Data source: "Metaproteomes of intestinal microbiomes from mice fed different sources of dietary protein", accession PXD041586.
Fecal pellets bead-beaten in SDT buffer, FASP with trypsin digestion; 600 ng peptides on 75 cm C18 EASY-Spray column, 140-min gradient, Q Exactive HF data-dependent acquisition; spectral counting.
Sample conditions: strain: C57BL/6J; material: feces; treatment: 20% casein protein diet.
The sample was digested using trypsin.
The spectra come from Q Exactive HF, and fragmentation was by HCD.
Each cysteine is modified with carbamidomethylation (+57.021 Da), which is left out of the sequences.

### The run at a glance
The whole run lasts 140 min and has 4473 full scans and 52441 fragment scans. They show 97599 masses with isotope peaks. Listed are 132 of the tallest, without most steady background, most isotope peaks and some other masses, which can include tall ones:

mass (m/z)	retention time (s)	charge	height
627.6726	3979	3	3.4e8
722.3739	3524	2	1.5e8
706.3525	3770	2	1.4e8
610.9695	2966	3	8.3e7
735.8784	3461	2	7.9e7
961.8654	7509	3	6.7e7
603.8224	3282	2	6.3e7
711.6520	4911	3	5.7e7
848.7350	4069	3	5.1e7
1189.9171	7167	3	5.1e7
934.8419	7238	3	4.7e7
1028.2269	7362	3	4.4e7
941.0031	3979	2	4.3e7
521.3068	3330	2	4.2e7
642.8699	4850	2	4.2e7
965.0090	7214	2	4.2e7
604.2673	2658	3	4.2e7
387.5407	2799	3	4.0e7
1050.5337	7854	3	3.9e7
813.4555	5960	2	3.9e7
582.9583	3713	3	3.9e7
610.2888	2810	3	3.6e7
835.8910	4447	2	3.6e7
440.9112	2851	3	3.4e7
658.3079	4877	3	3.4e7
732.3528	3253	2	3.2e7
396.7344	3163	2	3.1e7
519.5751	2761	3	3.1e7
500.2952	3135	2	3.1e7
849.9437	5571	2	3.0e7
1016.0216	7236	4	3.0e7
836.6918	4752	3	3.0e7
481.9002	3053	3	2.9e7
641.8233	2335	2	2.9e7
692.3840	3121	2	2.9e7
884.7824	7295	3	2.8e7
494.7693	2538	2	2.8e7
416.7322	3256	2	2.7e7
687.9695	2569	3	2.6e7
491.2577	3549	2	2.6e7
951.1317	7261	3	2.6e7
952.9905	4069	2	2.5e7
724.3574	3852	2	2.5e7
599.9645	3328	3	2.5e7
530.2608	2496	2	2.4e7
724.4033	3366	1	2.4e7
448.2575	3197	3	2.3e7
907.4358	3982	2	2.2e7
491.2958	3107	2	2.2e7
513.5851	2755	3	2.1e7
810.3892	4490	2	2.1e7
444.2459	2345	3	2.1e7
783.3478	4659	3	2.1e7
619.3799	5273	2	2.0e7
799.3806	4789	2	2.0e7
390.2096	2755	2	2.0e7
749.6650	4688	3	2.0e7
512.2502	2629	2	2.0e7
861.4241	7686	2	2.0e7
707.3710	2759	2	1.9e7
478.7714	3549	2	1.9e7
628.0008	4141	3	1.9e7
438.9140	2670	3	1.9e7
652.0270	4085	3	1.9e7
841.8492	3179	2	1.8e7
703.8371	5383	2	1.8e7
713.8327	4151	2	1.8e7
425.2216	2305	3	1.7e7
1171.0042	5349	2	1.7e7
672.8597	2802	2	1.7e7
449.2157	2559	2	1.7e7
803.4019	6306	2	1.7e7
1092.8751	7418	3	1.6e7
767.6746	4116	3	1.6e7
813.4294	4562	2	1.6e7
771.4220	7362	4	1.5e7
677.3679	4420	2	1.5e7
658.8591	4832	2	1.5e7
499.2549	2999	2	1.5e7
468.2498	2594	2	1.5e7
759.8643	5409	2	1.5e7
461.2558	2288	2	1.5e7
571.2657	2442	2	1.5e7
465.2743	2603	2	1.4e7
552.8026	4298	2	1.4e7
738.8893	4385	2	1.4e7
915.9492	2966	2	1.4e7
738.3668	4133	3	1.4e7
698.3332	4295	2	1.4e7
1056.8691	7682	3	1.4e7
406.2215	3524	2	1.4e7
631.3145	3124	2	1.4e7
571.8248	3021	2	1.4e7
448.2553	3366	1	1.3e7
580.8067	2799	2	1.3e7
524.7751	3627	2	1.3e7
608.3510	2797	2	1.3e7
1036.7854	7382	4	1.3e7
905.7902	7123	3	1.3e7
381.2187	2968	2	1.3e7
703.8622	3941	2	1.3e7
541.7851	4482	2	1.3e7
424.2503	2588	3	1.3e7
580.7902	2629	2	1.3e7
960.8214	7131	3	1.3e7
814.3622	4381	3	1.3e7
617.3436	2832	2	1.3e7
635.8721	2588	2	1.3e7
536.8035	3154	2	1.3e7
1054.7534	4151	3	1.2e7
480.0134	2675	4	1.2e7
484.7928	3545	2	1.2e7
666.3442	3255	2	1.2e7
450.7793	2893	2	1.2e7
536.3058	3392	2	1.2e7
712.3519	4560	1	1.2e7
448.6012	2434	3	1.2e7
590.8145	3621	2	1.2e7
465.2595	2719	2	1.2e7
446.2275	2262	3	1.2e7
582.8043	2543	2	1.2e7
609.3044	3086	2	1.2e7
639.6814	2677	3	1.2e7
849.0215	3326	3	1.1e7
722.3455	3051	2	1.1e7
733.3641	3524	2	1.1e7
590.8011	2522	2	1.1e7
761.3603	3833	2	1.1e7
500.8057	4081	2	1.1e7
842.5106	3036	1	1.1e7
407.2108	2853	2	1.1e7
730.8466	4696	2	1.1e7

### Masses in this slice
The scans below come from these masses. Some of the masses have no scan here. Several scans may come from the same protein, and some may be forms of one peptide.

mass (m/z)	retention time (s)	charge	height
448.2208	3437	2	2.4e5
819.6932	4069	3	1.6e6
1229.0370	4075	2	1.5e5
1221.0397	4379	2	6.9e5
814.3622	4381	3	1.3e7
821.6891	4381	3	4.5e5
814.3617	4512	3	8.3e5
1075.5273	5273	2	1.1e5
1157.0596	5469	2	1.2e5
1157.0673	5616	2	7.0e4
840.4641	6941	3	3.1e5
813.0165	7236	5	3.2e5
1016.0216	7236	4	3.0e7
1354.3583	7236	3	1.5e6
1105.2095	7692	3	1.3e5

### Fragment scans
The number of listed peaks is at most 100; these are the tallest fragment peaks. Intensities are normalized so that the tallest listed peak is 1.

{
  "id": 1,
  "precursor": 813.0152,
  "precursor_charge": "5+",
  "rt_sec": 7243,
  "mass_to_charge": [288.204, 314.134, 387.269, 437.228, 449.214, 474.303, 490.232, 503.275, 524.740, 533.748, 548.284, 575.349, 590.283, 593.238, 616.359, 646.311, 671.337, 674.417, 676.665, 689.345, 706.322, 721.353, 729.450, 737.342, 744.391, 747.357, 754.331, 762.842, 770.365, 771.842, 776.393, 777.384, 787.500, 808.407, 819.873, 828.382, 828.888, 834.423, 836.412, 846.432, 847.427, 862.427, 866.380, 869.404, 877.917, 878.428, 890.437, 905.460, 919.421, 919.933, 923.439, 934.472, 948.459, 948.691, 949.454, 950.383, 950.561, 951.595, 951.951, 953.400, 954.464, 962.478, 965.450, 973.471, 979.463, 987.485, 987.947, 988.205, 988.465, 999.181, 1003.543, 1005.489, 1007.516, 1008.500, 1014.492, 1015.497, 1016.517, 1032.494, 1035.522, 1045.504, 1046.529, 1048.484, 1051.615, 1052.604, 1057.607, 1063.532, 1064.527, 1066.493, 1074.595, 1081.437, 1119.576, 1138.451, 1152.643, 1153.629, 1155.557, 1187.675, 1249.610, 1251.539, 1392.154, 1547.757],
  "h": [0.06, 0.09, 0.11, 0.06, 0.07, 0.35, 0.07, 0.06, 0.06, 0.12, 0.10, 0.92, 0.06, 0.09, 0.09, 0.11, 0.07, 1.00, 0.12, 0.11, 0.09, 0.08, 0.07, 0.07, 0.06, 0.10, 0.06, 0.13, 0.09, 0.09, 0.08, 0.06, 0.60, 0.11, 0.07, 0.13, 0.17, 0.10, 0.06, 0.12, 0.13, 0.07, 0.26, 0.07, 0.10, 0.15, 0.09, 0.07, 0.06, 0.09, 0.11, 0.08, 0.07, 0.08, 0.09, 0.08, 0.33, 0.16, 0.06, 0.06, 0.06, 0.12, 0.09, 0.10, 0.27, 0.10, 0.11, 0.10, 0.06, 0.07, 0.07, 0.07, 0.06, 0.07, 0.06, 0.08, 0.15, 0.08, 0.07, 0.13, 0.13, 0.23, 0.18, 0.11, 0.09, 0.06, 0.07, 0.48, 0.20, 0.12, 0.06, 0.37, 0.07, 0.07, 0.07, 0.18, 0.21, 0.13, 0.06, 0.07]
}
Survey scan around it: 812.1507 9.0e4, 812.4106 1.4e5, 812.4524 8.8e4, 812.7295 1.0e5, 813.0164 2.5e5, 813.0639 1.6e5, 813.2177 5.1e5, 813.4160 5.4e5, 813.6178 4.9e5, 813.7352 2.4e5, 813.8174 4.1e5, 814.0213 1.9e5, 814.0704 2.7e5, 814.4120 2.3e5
Matches: {"WLHGNEELSPESYLVFEPLKEPGEGATTYLVTSVLR": 0.99}
Ion assignments:
- 288.204: y2
- 314.134: int SPE
- 387.269: y3
- 437.228: b3
- 474.303: y4
- 490.232: b8²⁺
- 524.740: b9-H2O²⁺
- 533.748: b9²⁺
- 575.349: y5
- 590.283: b5-H2O
- 674.417: y6
- 689.345: int PESYLV
- 737.342: b6
- 762.842: b13-H2O²⁺
- 771.842: b13²⁺
- 787.500: y7
- 819.873: b14-NH3²⁺
- 828.382: b14²⁺
- 828.888: b14²⁺ iso1
- 866.380: b7
- 869.404: b15-NH3²⁺
- 877.917: b15²⁺
- 950.561: y8
- 979.463: b8
- 999.181: y27³⁺
- 1048.484: b9-H2O
- 1051.615: y9
- 1066.493: b9
- 1152.643: y10
- 1249.610: b21²⁺

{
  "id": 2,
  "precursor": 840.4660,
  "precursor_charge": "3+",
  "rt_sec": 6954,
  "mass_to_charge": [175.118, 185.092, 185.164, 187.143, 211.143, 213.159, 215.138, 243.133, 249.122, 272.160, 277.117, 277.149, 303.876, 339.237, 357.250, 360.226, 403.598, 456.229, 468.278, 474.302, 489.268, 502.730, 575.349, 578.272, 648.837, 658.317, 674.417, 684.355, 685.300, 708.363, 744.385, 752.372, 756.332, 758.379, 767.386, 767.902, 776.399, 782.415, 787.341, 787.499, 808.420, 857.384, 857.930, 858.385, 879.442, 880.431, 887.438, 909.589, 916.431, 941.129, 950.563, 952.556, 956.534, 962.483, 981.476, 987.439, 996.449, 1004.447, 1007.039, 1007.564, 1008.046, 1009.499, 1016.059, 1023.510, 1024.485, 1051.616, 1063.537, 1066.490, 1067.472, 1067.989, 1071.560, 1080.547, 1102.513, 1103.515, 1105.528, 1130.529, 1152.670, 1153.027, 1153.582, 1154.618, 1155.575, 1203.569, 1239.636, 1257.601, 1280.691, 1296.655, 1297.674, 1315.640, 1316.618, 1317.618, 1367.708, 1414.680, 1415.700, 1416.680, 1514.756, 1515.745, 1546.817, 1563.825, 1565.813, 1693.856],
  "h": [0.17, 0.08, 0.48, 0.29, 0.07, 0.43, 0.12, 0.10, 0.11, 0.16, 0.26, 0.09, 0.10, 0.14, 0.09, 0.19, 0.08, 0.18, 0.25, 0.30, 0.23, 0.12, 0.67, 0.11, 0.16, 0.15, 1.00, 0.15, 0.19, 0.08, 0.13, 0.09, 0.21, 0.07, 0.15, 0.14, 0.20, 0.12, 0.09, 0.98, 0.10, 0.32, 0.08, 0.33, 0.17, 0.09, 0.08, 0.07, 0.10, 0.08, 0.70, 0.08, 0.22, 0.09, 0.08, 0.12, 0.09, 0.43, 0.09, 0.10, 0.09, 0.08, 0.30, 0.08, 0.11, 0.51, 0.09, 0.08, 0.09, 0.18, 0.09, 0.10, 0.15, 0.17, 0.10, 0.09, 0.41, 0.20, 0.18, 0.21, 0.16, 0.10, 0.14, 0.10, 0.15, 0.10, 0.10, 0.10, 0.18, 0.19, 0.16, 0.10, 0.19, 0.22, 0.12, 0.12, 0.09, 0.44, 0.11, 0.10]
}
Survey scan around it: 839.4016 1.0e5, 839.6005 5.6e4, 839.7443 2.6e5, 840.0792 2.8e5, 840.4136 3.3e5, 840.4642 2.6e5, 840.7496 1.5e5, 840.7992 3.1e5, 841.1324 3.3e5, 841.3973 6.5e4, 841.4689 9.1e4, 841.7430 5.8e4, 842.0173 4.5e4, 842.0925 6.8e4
Against scan 1, the neutral mass is about 1541.66 Da lighter. Recurring here: scan 1's y4, y5, y6, y7, y8 and y9.
Matches: {"LVFEPLKEPGEGATTYLVTSVLR": 0.99}
Ion assignments:
- 175.118: y1
- 185.164: a2
- 211.143: int PL
- 213.159: b2
- 249.122: int FE-CO
- 277.117: int FE
- 339.237: int PLK
- 360.226: b3
- 468.278: int EPLK
- 474.302: y4
- 489.268: b4
- 575.349: y5
- 648.837: b12²⁺
- 674.417: y6
- 684.355: b13²⁺
- 776.399: b15-H2O²⁺
- 782.415: y15²⁺
- 787.499: y7
- 857.930: b16-H2O²⁺
- 950.563: y8
- 956.534: b8
- 1007.039: y19-H2O²⁺
- 1016.059: y19²⁺
- 1051.616: y9
- 1071.560: y20-H2O²⁺
- 1152.670: y10
- 1367.708: b13
- 1546.817: y15-NH3
- 1563.825: y15

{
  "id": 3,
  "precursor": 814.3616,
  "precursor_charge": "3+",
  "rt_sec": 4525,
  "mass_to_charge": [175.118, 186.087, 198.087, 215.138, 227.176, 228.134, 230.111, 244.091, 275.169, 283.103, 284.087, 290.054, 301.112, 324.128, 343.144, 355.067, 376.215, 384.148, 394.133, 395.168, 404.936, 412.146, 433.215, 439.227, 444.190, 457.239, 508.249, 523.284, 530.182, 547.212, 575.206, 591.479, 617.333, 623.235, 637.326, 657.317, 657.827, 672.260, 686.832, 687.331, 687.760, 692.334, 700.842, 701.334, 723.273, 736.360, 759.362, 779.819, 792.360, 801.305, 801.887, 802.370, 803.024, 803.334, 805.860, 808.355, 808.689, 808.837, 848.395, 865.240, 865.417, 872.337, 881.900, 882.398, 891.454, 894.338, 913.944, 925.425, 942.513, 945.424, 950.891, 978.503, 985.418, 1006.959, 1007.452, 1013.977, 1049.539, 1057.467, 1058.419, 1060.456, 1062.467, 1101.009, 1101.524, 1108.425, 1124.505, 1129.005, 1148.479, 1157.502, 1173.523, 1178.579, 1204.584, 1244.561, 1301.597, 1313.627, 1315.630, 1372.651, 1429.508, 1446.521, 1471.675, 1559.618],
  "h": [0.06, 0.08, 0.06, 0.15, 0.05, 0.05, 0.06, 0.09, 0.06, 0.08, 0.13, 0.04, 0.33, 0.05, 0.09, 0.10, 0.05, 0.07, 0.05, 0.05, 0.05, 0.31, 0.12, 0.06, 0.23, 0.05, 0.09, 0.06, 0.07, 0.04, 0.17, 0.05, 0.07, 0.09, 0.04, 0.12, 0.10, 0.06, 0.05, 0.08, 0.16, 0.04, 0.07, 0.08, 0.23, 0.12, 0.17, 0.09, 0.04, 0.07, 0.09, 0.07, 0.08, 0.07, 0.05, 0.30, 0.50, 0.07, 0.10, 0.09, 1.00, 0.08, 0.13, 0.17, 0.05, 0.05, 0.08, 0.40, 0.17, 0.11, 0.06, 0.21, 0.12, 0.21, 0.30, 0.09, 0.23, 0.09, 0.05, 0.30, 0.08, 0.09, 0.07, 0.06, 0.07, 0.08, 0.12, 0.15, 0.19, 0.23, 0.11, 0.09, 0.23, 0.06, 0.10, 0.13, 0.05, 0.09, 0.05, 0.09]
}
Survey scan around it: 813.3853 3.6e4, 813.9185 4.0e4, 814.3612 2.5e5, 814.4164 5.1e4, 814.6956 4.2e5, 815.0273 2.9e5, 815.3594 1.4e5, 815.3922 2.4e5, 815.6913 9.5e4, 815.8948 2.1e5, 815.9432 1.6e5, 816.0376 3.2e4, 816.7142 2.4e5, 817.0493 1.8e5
Matches: {"QGDQYSCMVGHEALPMNFTQK": 0.99}
Ion assignments:
- 186.087: b2
- 230.111: int TQ
- 244.091: int DQ
- 275.169: y2
- 283.103: b3-H2O
- 284.087: b3-NH3
- 301.112: b3
- 324.128: int GHE
- 343.144: int PMN
- 376.215: y3
- 412.146: b4-NH3
- 433.215: y7²⁺
- 523.284: y4
- 575.206: b5-NH3
- 623.235: b11-H2O²⁺
- 637.326: y5
- 686.832: y12²⁺
- 687.760: b12-H2O²⁺
- 723.273: b13-H2O²⁺
- 736.360: y13²⁺
- 779.819: b14-H2O²⁺
- 801.887: y14²⁺
- 808.355: prec-H2O³⁺
- 808.689: prec-NH3³⁺
- 848.395: y7-NH3
- 865.417: y7
- 881.900: y15²⁺
- 882.398: y15²⁺ iso1
- 925.425: y16²⁺
- 950.891: b17-H2O²⁺
- 978.503: y8
- 1006.959: y17²⁺
- 1007.452: y17²⁺ iso1
- 1049.539: y9
- 1062.467: y18-NH3²⁺
- 1148.479: y20-NH3²⁺
- 1178.579: y10
- 1315.630: y11
- 1372.651: y12
- 1446.521: b13-NH3
- 1559.618: b14-NH3

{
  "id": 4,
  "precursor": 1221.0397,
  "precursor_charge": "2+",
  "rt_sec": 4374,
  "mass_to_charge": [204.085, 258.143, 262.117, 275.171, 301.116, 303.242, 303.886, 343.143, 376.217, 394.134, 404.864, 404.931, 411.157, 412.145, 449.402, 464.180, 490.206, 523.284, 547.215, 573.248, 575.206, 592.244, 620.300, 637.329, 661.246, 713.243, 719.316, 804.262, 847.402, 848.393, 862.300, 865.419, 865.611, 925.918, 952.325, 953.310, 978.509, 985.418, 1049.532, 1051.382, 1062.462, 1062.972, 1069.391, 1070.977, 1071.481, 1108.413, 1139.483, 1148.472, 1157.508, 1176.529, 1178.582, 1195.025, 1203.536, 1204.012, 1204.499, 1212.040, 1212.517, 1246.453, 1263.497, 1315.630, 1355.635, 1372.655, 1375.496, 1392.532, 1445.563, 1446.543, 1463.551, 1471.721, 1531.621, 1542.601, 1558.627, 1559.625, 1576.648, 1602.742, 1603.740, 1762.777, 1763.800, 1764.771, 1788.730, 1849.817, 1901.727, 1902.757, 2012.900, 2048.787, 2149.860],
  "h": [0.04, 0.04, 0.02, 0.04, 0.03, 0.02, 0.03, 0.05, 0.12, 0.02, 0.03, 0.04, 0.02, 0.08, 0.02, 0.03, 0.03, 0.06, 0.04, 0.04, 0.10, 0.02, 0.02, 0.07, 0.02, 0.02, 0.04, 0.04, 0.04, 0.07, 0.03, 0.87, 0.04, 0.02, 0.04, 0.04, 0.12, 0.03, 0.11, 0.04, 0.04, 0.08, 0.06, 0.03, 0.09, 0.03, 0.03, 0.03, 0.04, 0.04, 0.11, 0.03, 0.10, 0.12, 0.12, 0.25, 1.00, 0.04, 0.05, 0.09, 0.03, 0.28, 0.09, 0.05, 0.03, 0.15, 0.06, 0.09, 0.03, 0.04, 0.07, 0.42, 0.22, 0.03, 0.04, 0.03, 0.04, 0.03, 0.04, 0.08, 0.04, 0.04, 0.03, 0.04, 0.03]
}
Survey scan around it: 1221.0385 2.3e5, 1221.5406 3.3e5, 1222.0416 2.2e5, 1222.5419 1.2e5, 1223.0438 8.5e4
Same neutral mass as scan 3, in a different charge state, but 3 min earlier. Shared peaks include that scan's y4, y5, y7, y8, y9, y10, y11 and y12.
Matches: {"QGDQYSCMVGHEALPMNFTQK": 0.99}
Ion assignments:
- 258.143: y2-NH3
- 262.117: int NF
- 275.171: y2
- 301.116: b3
- 343.143: int PMN
- 376.217: y3
- 411.157: b4-H2O
- 412.145: b4-NH3
- 490.206: int PMNF
- 523.284: y4
- 575.206: b5-NH3
- 592.244: b5
- 620.300: y5-NH3
- 637.329: y5
- 661.246: b6-H2O
- 719.316: int PMNFTQ
- 847.402: y7-H2O
- 848.393: y7-NH3
- 865.419: y7
- 952.325: b8-H2O
- 953.310: b8-NH3
- 978.509: y8
- 1049.532: y9
- 1051.382: b9-H2O
- 1062.462: y18-NH3²⁺
- 1062.972: y18-NH3²⁺ iso1
- 1069.391: b9
- 1070.977: y18²⁺
- 1108.413: b10-H2O
- 1139.483: b20-NH3²⁺
- 1148.472: y20-NH3²⁺
- 1178.582: y10
- 1212.040: prec-H2O²⁺
- 1212.517: prec-NH3²⁺
- 1246.453: b11-NH3
- 1263.497: b11
- 1315.630: y11
- 1355.635: y12-NH3
- 1372.655: y12
- 1375.496: b12-NH3
- 1392.532: b12
- 1445.563: b13-H2O
- 1446.543: b13-NH3
- 1463.551: b13
- 1471.721: y13
- 1558.627: b14-H2O
- 1559.625: b14-NH3
- 1576.648: b14
- 1602.742: y14
- 1603.740: y14 iso1
- 1762.777: y15
- 1849.817: y16
- 1901.727: b17-NH3
- 2012.900: y17
- 2048.787: b18-NH3
- 2149.860: b19-NH3

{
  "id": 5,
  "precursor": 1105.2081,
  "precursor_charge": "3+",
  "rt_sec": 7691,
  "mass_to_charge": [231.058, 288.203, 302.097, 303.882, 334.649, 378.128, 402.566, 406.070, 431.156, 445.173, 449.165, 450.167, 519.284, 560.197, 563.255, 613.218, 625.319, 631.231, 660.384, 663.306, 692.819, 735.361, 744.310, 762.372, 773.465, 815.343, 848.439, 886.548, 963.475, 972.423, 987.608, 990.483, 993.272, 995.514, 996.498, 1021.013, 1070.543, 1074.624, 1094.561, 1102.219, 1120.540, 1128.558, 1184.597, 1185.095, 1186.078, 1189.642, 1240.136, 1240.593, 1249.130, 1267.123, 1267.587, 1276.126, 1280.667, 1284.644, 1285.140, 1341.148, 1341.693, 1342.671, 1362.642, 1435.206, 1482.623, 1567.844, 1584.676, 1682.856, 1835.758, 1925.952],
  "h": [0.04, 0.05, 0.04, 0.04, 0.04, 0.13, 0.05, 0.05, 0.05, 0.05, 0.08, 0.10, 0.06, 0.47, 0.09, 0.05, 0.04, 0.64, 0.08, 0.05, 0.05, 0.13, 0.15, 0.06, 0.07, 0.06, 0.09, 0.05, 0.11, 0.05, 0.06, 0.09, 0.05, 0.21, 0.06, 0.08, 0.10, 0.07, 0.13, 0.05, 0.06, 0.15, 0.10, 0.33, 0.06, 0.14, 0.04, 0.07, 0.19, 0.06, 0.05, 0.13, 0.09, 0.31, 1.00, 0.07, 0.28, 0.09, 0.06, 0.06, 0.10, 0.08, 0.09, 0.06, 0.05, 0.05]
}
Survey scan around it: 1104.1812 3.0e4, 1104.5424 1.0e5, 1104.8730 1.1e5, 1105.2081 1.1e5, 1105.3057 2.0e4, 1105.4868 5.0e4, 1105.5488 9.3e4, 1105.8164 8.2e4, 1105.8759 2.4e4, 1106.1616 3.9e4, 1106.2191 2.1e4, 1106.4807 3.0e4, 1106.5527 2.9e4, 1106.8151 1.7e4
Matches: {"[Gln->pyro-Glu]-QAFDDAVSELDTLNEDSYKDSTLIMQLLR": 0.90}
Ion assignments:
- 288.203: y2
- 302.097: int DDA
- 378.128: int FDD
- 445.173: b4
- 449.165: int AFDD
- 560.197: b5
- 613.218: b6-H2O
- 631.231: b6
- 660.384: y5
- 773.465: y6
- 886.548: y7
- 963.475: y16²⁺
- 987.608: y8
- 1070.543: y18²⁺
- 1074.624: y9
- 1184.597: y20²⁺
- 1189.642: y10
- 1240.136: y21-H2O²⁺
- 1240.593: y21-NH3²⁺
- 1249.130: y21²⁺
- 1435.206: y25²⁺
- 1567.844: y13
- 1682.856: y14
- 1925.952: y16

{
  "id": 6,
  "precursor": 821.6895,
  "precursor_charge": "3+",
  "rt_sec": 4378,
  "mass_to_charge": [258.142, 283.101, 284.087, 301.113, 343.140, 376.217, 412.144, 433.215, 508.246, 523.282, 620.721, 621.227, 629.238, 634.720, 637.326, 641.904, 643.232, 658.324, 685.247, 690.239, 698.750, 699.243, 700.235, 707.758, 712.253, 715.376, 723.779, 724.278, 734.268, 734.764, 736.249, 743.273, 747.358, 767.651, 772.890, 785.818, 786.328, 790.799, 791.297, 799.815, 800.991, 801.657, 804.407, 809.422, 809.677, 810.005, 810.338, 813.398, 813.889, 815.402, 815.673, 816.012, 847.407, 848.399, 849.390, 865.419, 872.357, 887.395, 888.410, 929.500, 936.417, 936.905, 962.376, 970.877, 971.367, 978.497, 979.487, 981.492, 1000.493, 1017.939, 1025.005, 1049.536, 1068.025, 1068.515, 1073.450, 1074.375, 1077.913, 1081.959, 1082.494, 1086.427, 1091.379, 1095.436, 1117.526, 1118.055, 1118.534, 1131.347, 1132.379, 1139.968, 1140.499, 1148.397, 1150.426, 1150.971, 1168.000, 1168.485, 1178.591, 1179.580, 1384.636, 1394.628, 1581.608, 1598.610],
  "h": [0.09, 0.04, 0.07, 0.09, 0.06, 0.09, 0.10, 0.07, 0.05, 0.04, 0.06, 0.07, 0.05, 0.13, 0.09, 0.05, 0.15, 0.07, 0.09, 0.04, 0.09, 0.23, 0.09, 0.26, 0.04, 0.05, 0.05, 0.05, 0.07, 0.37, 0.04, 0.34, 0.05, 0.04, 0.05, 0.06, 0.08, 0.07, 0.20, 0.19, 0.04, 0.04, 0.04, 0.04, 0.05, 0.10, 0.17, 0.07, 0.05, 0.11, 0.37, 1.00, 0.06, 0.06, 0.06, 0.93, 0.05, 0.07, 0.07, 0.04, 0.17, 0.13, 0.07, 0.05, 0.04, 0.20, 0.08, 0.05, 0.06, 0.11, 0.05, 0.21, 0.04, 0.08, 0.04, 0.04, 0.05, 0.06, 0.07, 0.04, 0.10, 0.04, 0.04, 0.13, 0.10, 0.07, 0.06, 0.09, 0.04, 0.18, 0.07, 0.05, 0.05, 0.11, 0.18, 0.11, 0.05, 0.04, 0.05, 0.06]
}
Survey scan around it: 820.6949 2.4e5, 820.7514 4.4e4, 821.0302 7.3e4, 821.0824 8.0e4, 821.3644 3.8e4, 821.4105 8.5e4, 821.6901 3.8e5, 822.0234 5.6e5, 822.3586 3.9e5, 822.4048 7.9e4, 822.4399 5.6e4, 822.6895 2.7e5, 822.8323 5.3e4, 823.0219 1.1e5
Matches: none found

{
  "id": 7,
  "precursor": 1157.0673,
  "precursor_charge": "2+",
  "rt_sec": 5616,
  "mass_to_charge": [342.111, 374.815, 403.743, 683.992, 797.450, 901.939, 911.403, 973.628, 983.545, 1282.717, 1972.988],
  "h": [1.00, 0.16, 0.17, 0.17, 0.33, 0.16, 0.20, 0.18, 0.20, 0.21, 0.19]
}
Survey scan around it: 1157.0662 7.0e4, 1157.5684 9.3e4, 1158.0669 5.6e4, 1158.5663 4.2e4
Matches: {"LSGKPTNVSVSVIMSEGDGICY": 0.60, "another sequence or form": 0.40}
Ion assignments:
- 342.111: y2
- 797.450: b8
- 983.545: b10
- 1282.717: b13

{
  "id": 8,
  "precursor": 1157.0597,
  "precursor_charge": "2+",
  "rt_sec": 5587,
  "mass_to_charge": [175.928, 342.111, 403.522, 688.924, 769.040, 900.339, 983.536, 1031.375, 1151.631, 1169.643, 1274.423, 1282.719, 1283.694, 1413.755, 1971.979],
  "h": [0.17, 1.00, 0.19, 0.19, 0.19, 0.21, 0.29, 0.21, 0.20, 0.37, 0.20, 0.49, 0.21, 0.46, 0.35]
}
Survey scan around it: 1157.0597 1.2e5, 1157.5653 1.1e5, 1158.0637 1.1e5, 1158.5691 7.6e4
Matches: {"LSGKPTNVSVSVIMSEGDGICY": 0.60, "another sequence or form": 0.40}
Ion assignments:
- 342.111: y2
- 900.339: y8
- 983.536: b10
- 1031.375: y9
- 1151.631: b12-H2O
- 1169.643: b12
- 1282.719: b13
- 1413.755: b14
- 1971.979: b20

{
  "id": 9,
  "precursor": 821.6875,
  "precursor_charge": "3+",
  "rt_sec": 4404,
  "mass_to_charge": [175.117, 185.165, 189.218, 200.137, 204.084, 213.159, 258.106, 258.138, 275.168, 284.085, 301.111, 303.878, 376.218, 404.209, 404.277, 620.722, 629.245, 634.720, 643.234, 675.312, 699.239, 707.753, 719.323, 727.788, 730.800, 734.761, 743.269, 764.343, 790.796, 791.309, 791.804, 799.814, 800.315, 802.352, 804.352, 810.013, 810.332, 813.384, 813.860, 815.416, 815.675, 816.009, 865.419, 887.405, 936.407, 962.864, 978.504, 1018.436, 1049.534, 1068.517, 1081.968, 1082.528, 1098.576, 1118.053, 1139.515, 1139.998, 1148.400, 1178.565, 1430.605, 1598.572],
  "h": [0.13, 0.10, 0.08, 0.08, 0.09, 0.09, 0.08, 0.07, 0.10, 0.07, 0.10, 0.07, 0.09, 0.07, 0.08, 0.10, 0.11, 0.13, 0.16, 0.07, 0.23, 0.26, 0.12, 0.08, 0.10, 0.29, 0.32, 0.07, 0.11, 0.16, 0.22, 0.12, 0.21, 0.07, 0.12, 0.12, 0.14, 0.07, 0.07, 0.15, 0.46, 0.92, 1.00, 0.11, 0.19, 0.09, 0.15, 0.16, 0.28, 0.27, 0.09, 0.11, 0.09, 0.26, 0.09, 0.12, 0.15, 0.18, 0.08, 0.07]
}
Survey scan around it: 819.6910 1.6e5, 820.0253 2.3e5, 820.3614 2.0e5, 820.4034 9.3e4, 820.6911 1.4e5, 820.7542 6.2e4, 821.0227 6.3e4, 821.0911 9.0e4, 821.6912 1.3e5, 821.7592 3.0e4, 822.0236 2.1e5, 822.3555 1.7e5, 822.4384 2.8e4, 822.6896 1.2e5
Matches: not identified

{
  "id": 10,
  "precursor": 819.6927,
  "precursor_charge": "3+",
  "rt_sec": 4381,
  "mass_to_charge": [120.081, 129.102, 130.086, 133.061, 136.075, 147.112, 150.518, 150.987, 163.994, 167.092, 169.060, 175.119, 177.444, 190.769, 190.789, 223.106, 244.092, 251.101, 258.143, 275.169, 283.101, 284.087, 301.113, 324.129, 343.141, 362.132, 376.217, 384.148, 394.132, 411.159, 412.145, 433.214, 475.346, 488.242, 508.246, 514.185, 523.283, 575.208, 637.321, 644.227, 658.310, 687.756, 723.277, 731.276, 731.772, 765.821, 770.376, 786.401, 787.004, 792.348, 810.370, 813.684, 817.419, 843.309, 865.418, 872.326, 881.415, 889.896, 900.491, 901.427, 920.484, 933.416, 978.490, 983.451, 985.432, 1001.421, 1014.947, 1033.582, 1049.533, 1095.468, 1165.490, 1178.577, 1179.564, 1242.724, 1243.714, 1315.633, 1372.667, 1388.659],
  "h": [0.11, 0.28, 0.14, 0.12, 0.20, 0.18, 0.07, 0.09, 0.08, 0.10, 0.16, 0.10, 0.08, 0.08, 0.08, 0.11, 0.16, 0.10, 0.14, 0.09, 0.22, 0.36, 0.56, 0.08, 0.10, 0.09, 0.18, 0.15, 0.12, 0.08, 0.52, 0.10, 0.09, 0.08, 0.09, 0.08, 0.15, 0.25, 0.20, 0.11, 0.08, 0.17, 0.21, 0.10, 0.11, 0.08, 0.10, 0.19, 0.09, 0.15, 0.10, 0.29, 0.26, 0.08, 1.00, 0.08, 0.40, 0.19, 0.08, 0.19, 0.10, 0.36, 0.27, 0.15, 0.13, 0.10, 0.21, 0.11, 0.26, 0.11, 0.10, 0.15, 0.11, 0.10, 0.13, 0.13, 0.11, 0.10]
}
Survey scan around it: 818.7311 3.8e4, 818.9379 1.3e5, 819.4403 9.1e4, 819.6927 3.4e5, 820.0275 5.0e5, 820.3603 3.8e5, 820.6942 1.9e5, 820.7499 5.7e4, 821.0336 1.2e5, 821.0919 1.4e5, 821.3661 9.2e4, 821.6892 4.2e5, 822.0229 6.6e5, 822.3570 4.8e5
Compared with scan 4, the neutral mass is about 15.99 Da heavier. Recurring here: that scan's y4, y5, y7, y8, y9, y10, y11 and y12.
Matches: {"QGDQYSCM[Oxidation]VGHEALPMNFTQK": 0.99}
Ion assignments:
- 120.081: F immonium
- 129.102: y1-H2O
- 130.086: y1-NH3
- 136.075: Y immonium
- 147.112: y1
- 169.060: b2-NH3
- 223.106: int YS-CO
- 244.092: int DQ
- 251.101: int YS
- 258.143: y2-NH3
- 275.169: y2
- 283.101: b3-H2O
- 284.087: b3-NH3
- 301.113: b3
- 324.129: int GHE
- 343.141: int PMN
- 376.217: y3
- 411.159: b4-H2O
- 412.145: b4-NH3
- 433.214: y7²⁺
- 523.283: y4
- 575.208: b5-NH3
- 637.321: y5
- 731.276: b13-H2O²⁺
- 731.772: b13-NH3²⁺
- 813.684: prec-H2O³⁺
- 865.418: y7
- 889.896: y15²⁺
- 933.416: y16²⁺
- 978.490: y8
- 1014.947: y17²⁺
- 1049.533: y9
- 1178.577: y10
- 1315.633: y11
- 1372.667: y12

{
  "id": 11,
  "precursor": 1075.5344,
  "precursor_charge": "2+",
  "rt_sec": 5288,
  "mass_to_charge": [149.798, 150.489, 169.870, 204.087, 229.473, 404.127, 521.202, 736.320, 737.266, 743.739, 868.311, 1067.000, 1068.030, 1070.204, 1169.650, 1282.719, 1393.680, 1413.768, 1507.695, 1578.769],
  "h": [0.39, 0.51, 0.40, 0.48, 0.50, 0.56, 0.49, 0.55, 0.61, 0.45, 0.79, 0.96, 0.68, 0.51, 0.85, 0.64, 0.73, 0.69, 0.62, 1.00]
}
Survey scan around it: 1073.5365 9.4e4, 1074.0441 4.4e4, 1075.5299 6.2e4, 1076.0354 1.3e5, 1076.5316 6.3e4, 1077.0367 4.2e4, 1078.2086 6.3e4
Matches: {"LSGKPTNVSVSVIMSEGDGIC": 0.60, "another sequence or form": 0.40}
Ion assignments:
- 521.202: y5
- 737.266: y7
- 868.311: y8
- 1067.000: prec-NH3²⁺
- 1169.650: b12
- 1282.719: b13
- 1413.768: b14

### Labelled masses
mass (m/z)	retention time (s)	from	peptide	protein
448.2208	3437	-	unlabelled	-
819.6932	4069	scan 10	QGDQYSCM[Oxidation]VGHEALPMNFTQK	Igh-VJ558
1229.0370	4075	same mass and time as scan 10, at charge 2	QGDQYSCM[Oxidation]VGHEALPMNFTQK	Igh-VJ558
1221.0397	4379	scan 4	QGDQYSCMVGHEALPMNFTQK	Igh-VJ558
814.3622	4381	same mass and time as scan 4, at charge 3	QGDQYSCMVGHEALPMNFTQK	Igh-VJ558
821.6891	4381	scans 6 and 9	unlabelled	-
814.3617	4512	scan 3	QGDQYSCMVGHEALPMNFTQK	Igh-VJ558
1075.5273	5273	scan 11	LSGKPTNVSVSVIMSEGDGIC (uncertain)	Igh-VJ558, if the peptide is right
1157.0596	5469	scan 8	LSGKPTNVSVSVIMSEGDGICY (uncertain)	Igh-VJ558, if the peptide is right
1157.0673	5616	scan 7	LSGKPTNVSVSVIMSEGDGICY (uncertain)	Igh-VJ558, if the peptide is right
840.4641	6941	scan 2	LVFEPLKEPGEGATTYLVTSVLR	Igh-VJ558
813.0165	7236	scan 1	WLHGNEELSPESYLVFEPLKEPGEGATTYLVTSVLR	Igh-VJ558
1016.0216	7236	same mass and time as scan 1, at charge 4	WLHGNEELSPESYLVFEPLKEPGEGATTYLVTSVLR	Igh-VJ558
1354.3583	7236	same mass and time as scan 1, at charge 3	WLHGNEELSPESYLVFEPLKEPGEGATTYLVTSVLR	Igh-VJ558
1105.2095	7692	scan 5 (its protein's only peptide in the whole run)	[Gln->pyro-Glu]-QAFDDAVSELDTLNEDSYKDSTLIMQLLR	SGF14P (rests on one peptide)

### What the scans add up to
- Scans 1, 2, 3, 4 and 10: 3 peptides of Igh protein (Igh-VJ558, Q99KA4, Mus musculus). These scans cover residues 398-433 and 441-461 of its 487 residues. Scans 7, 8 and 11 may belong here too.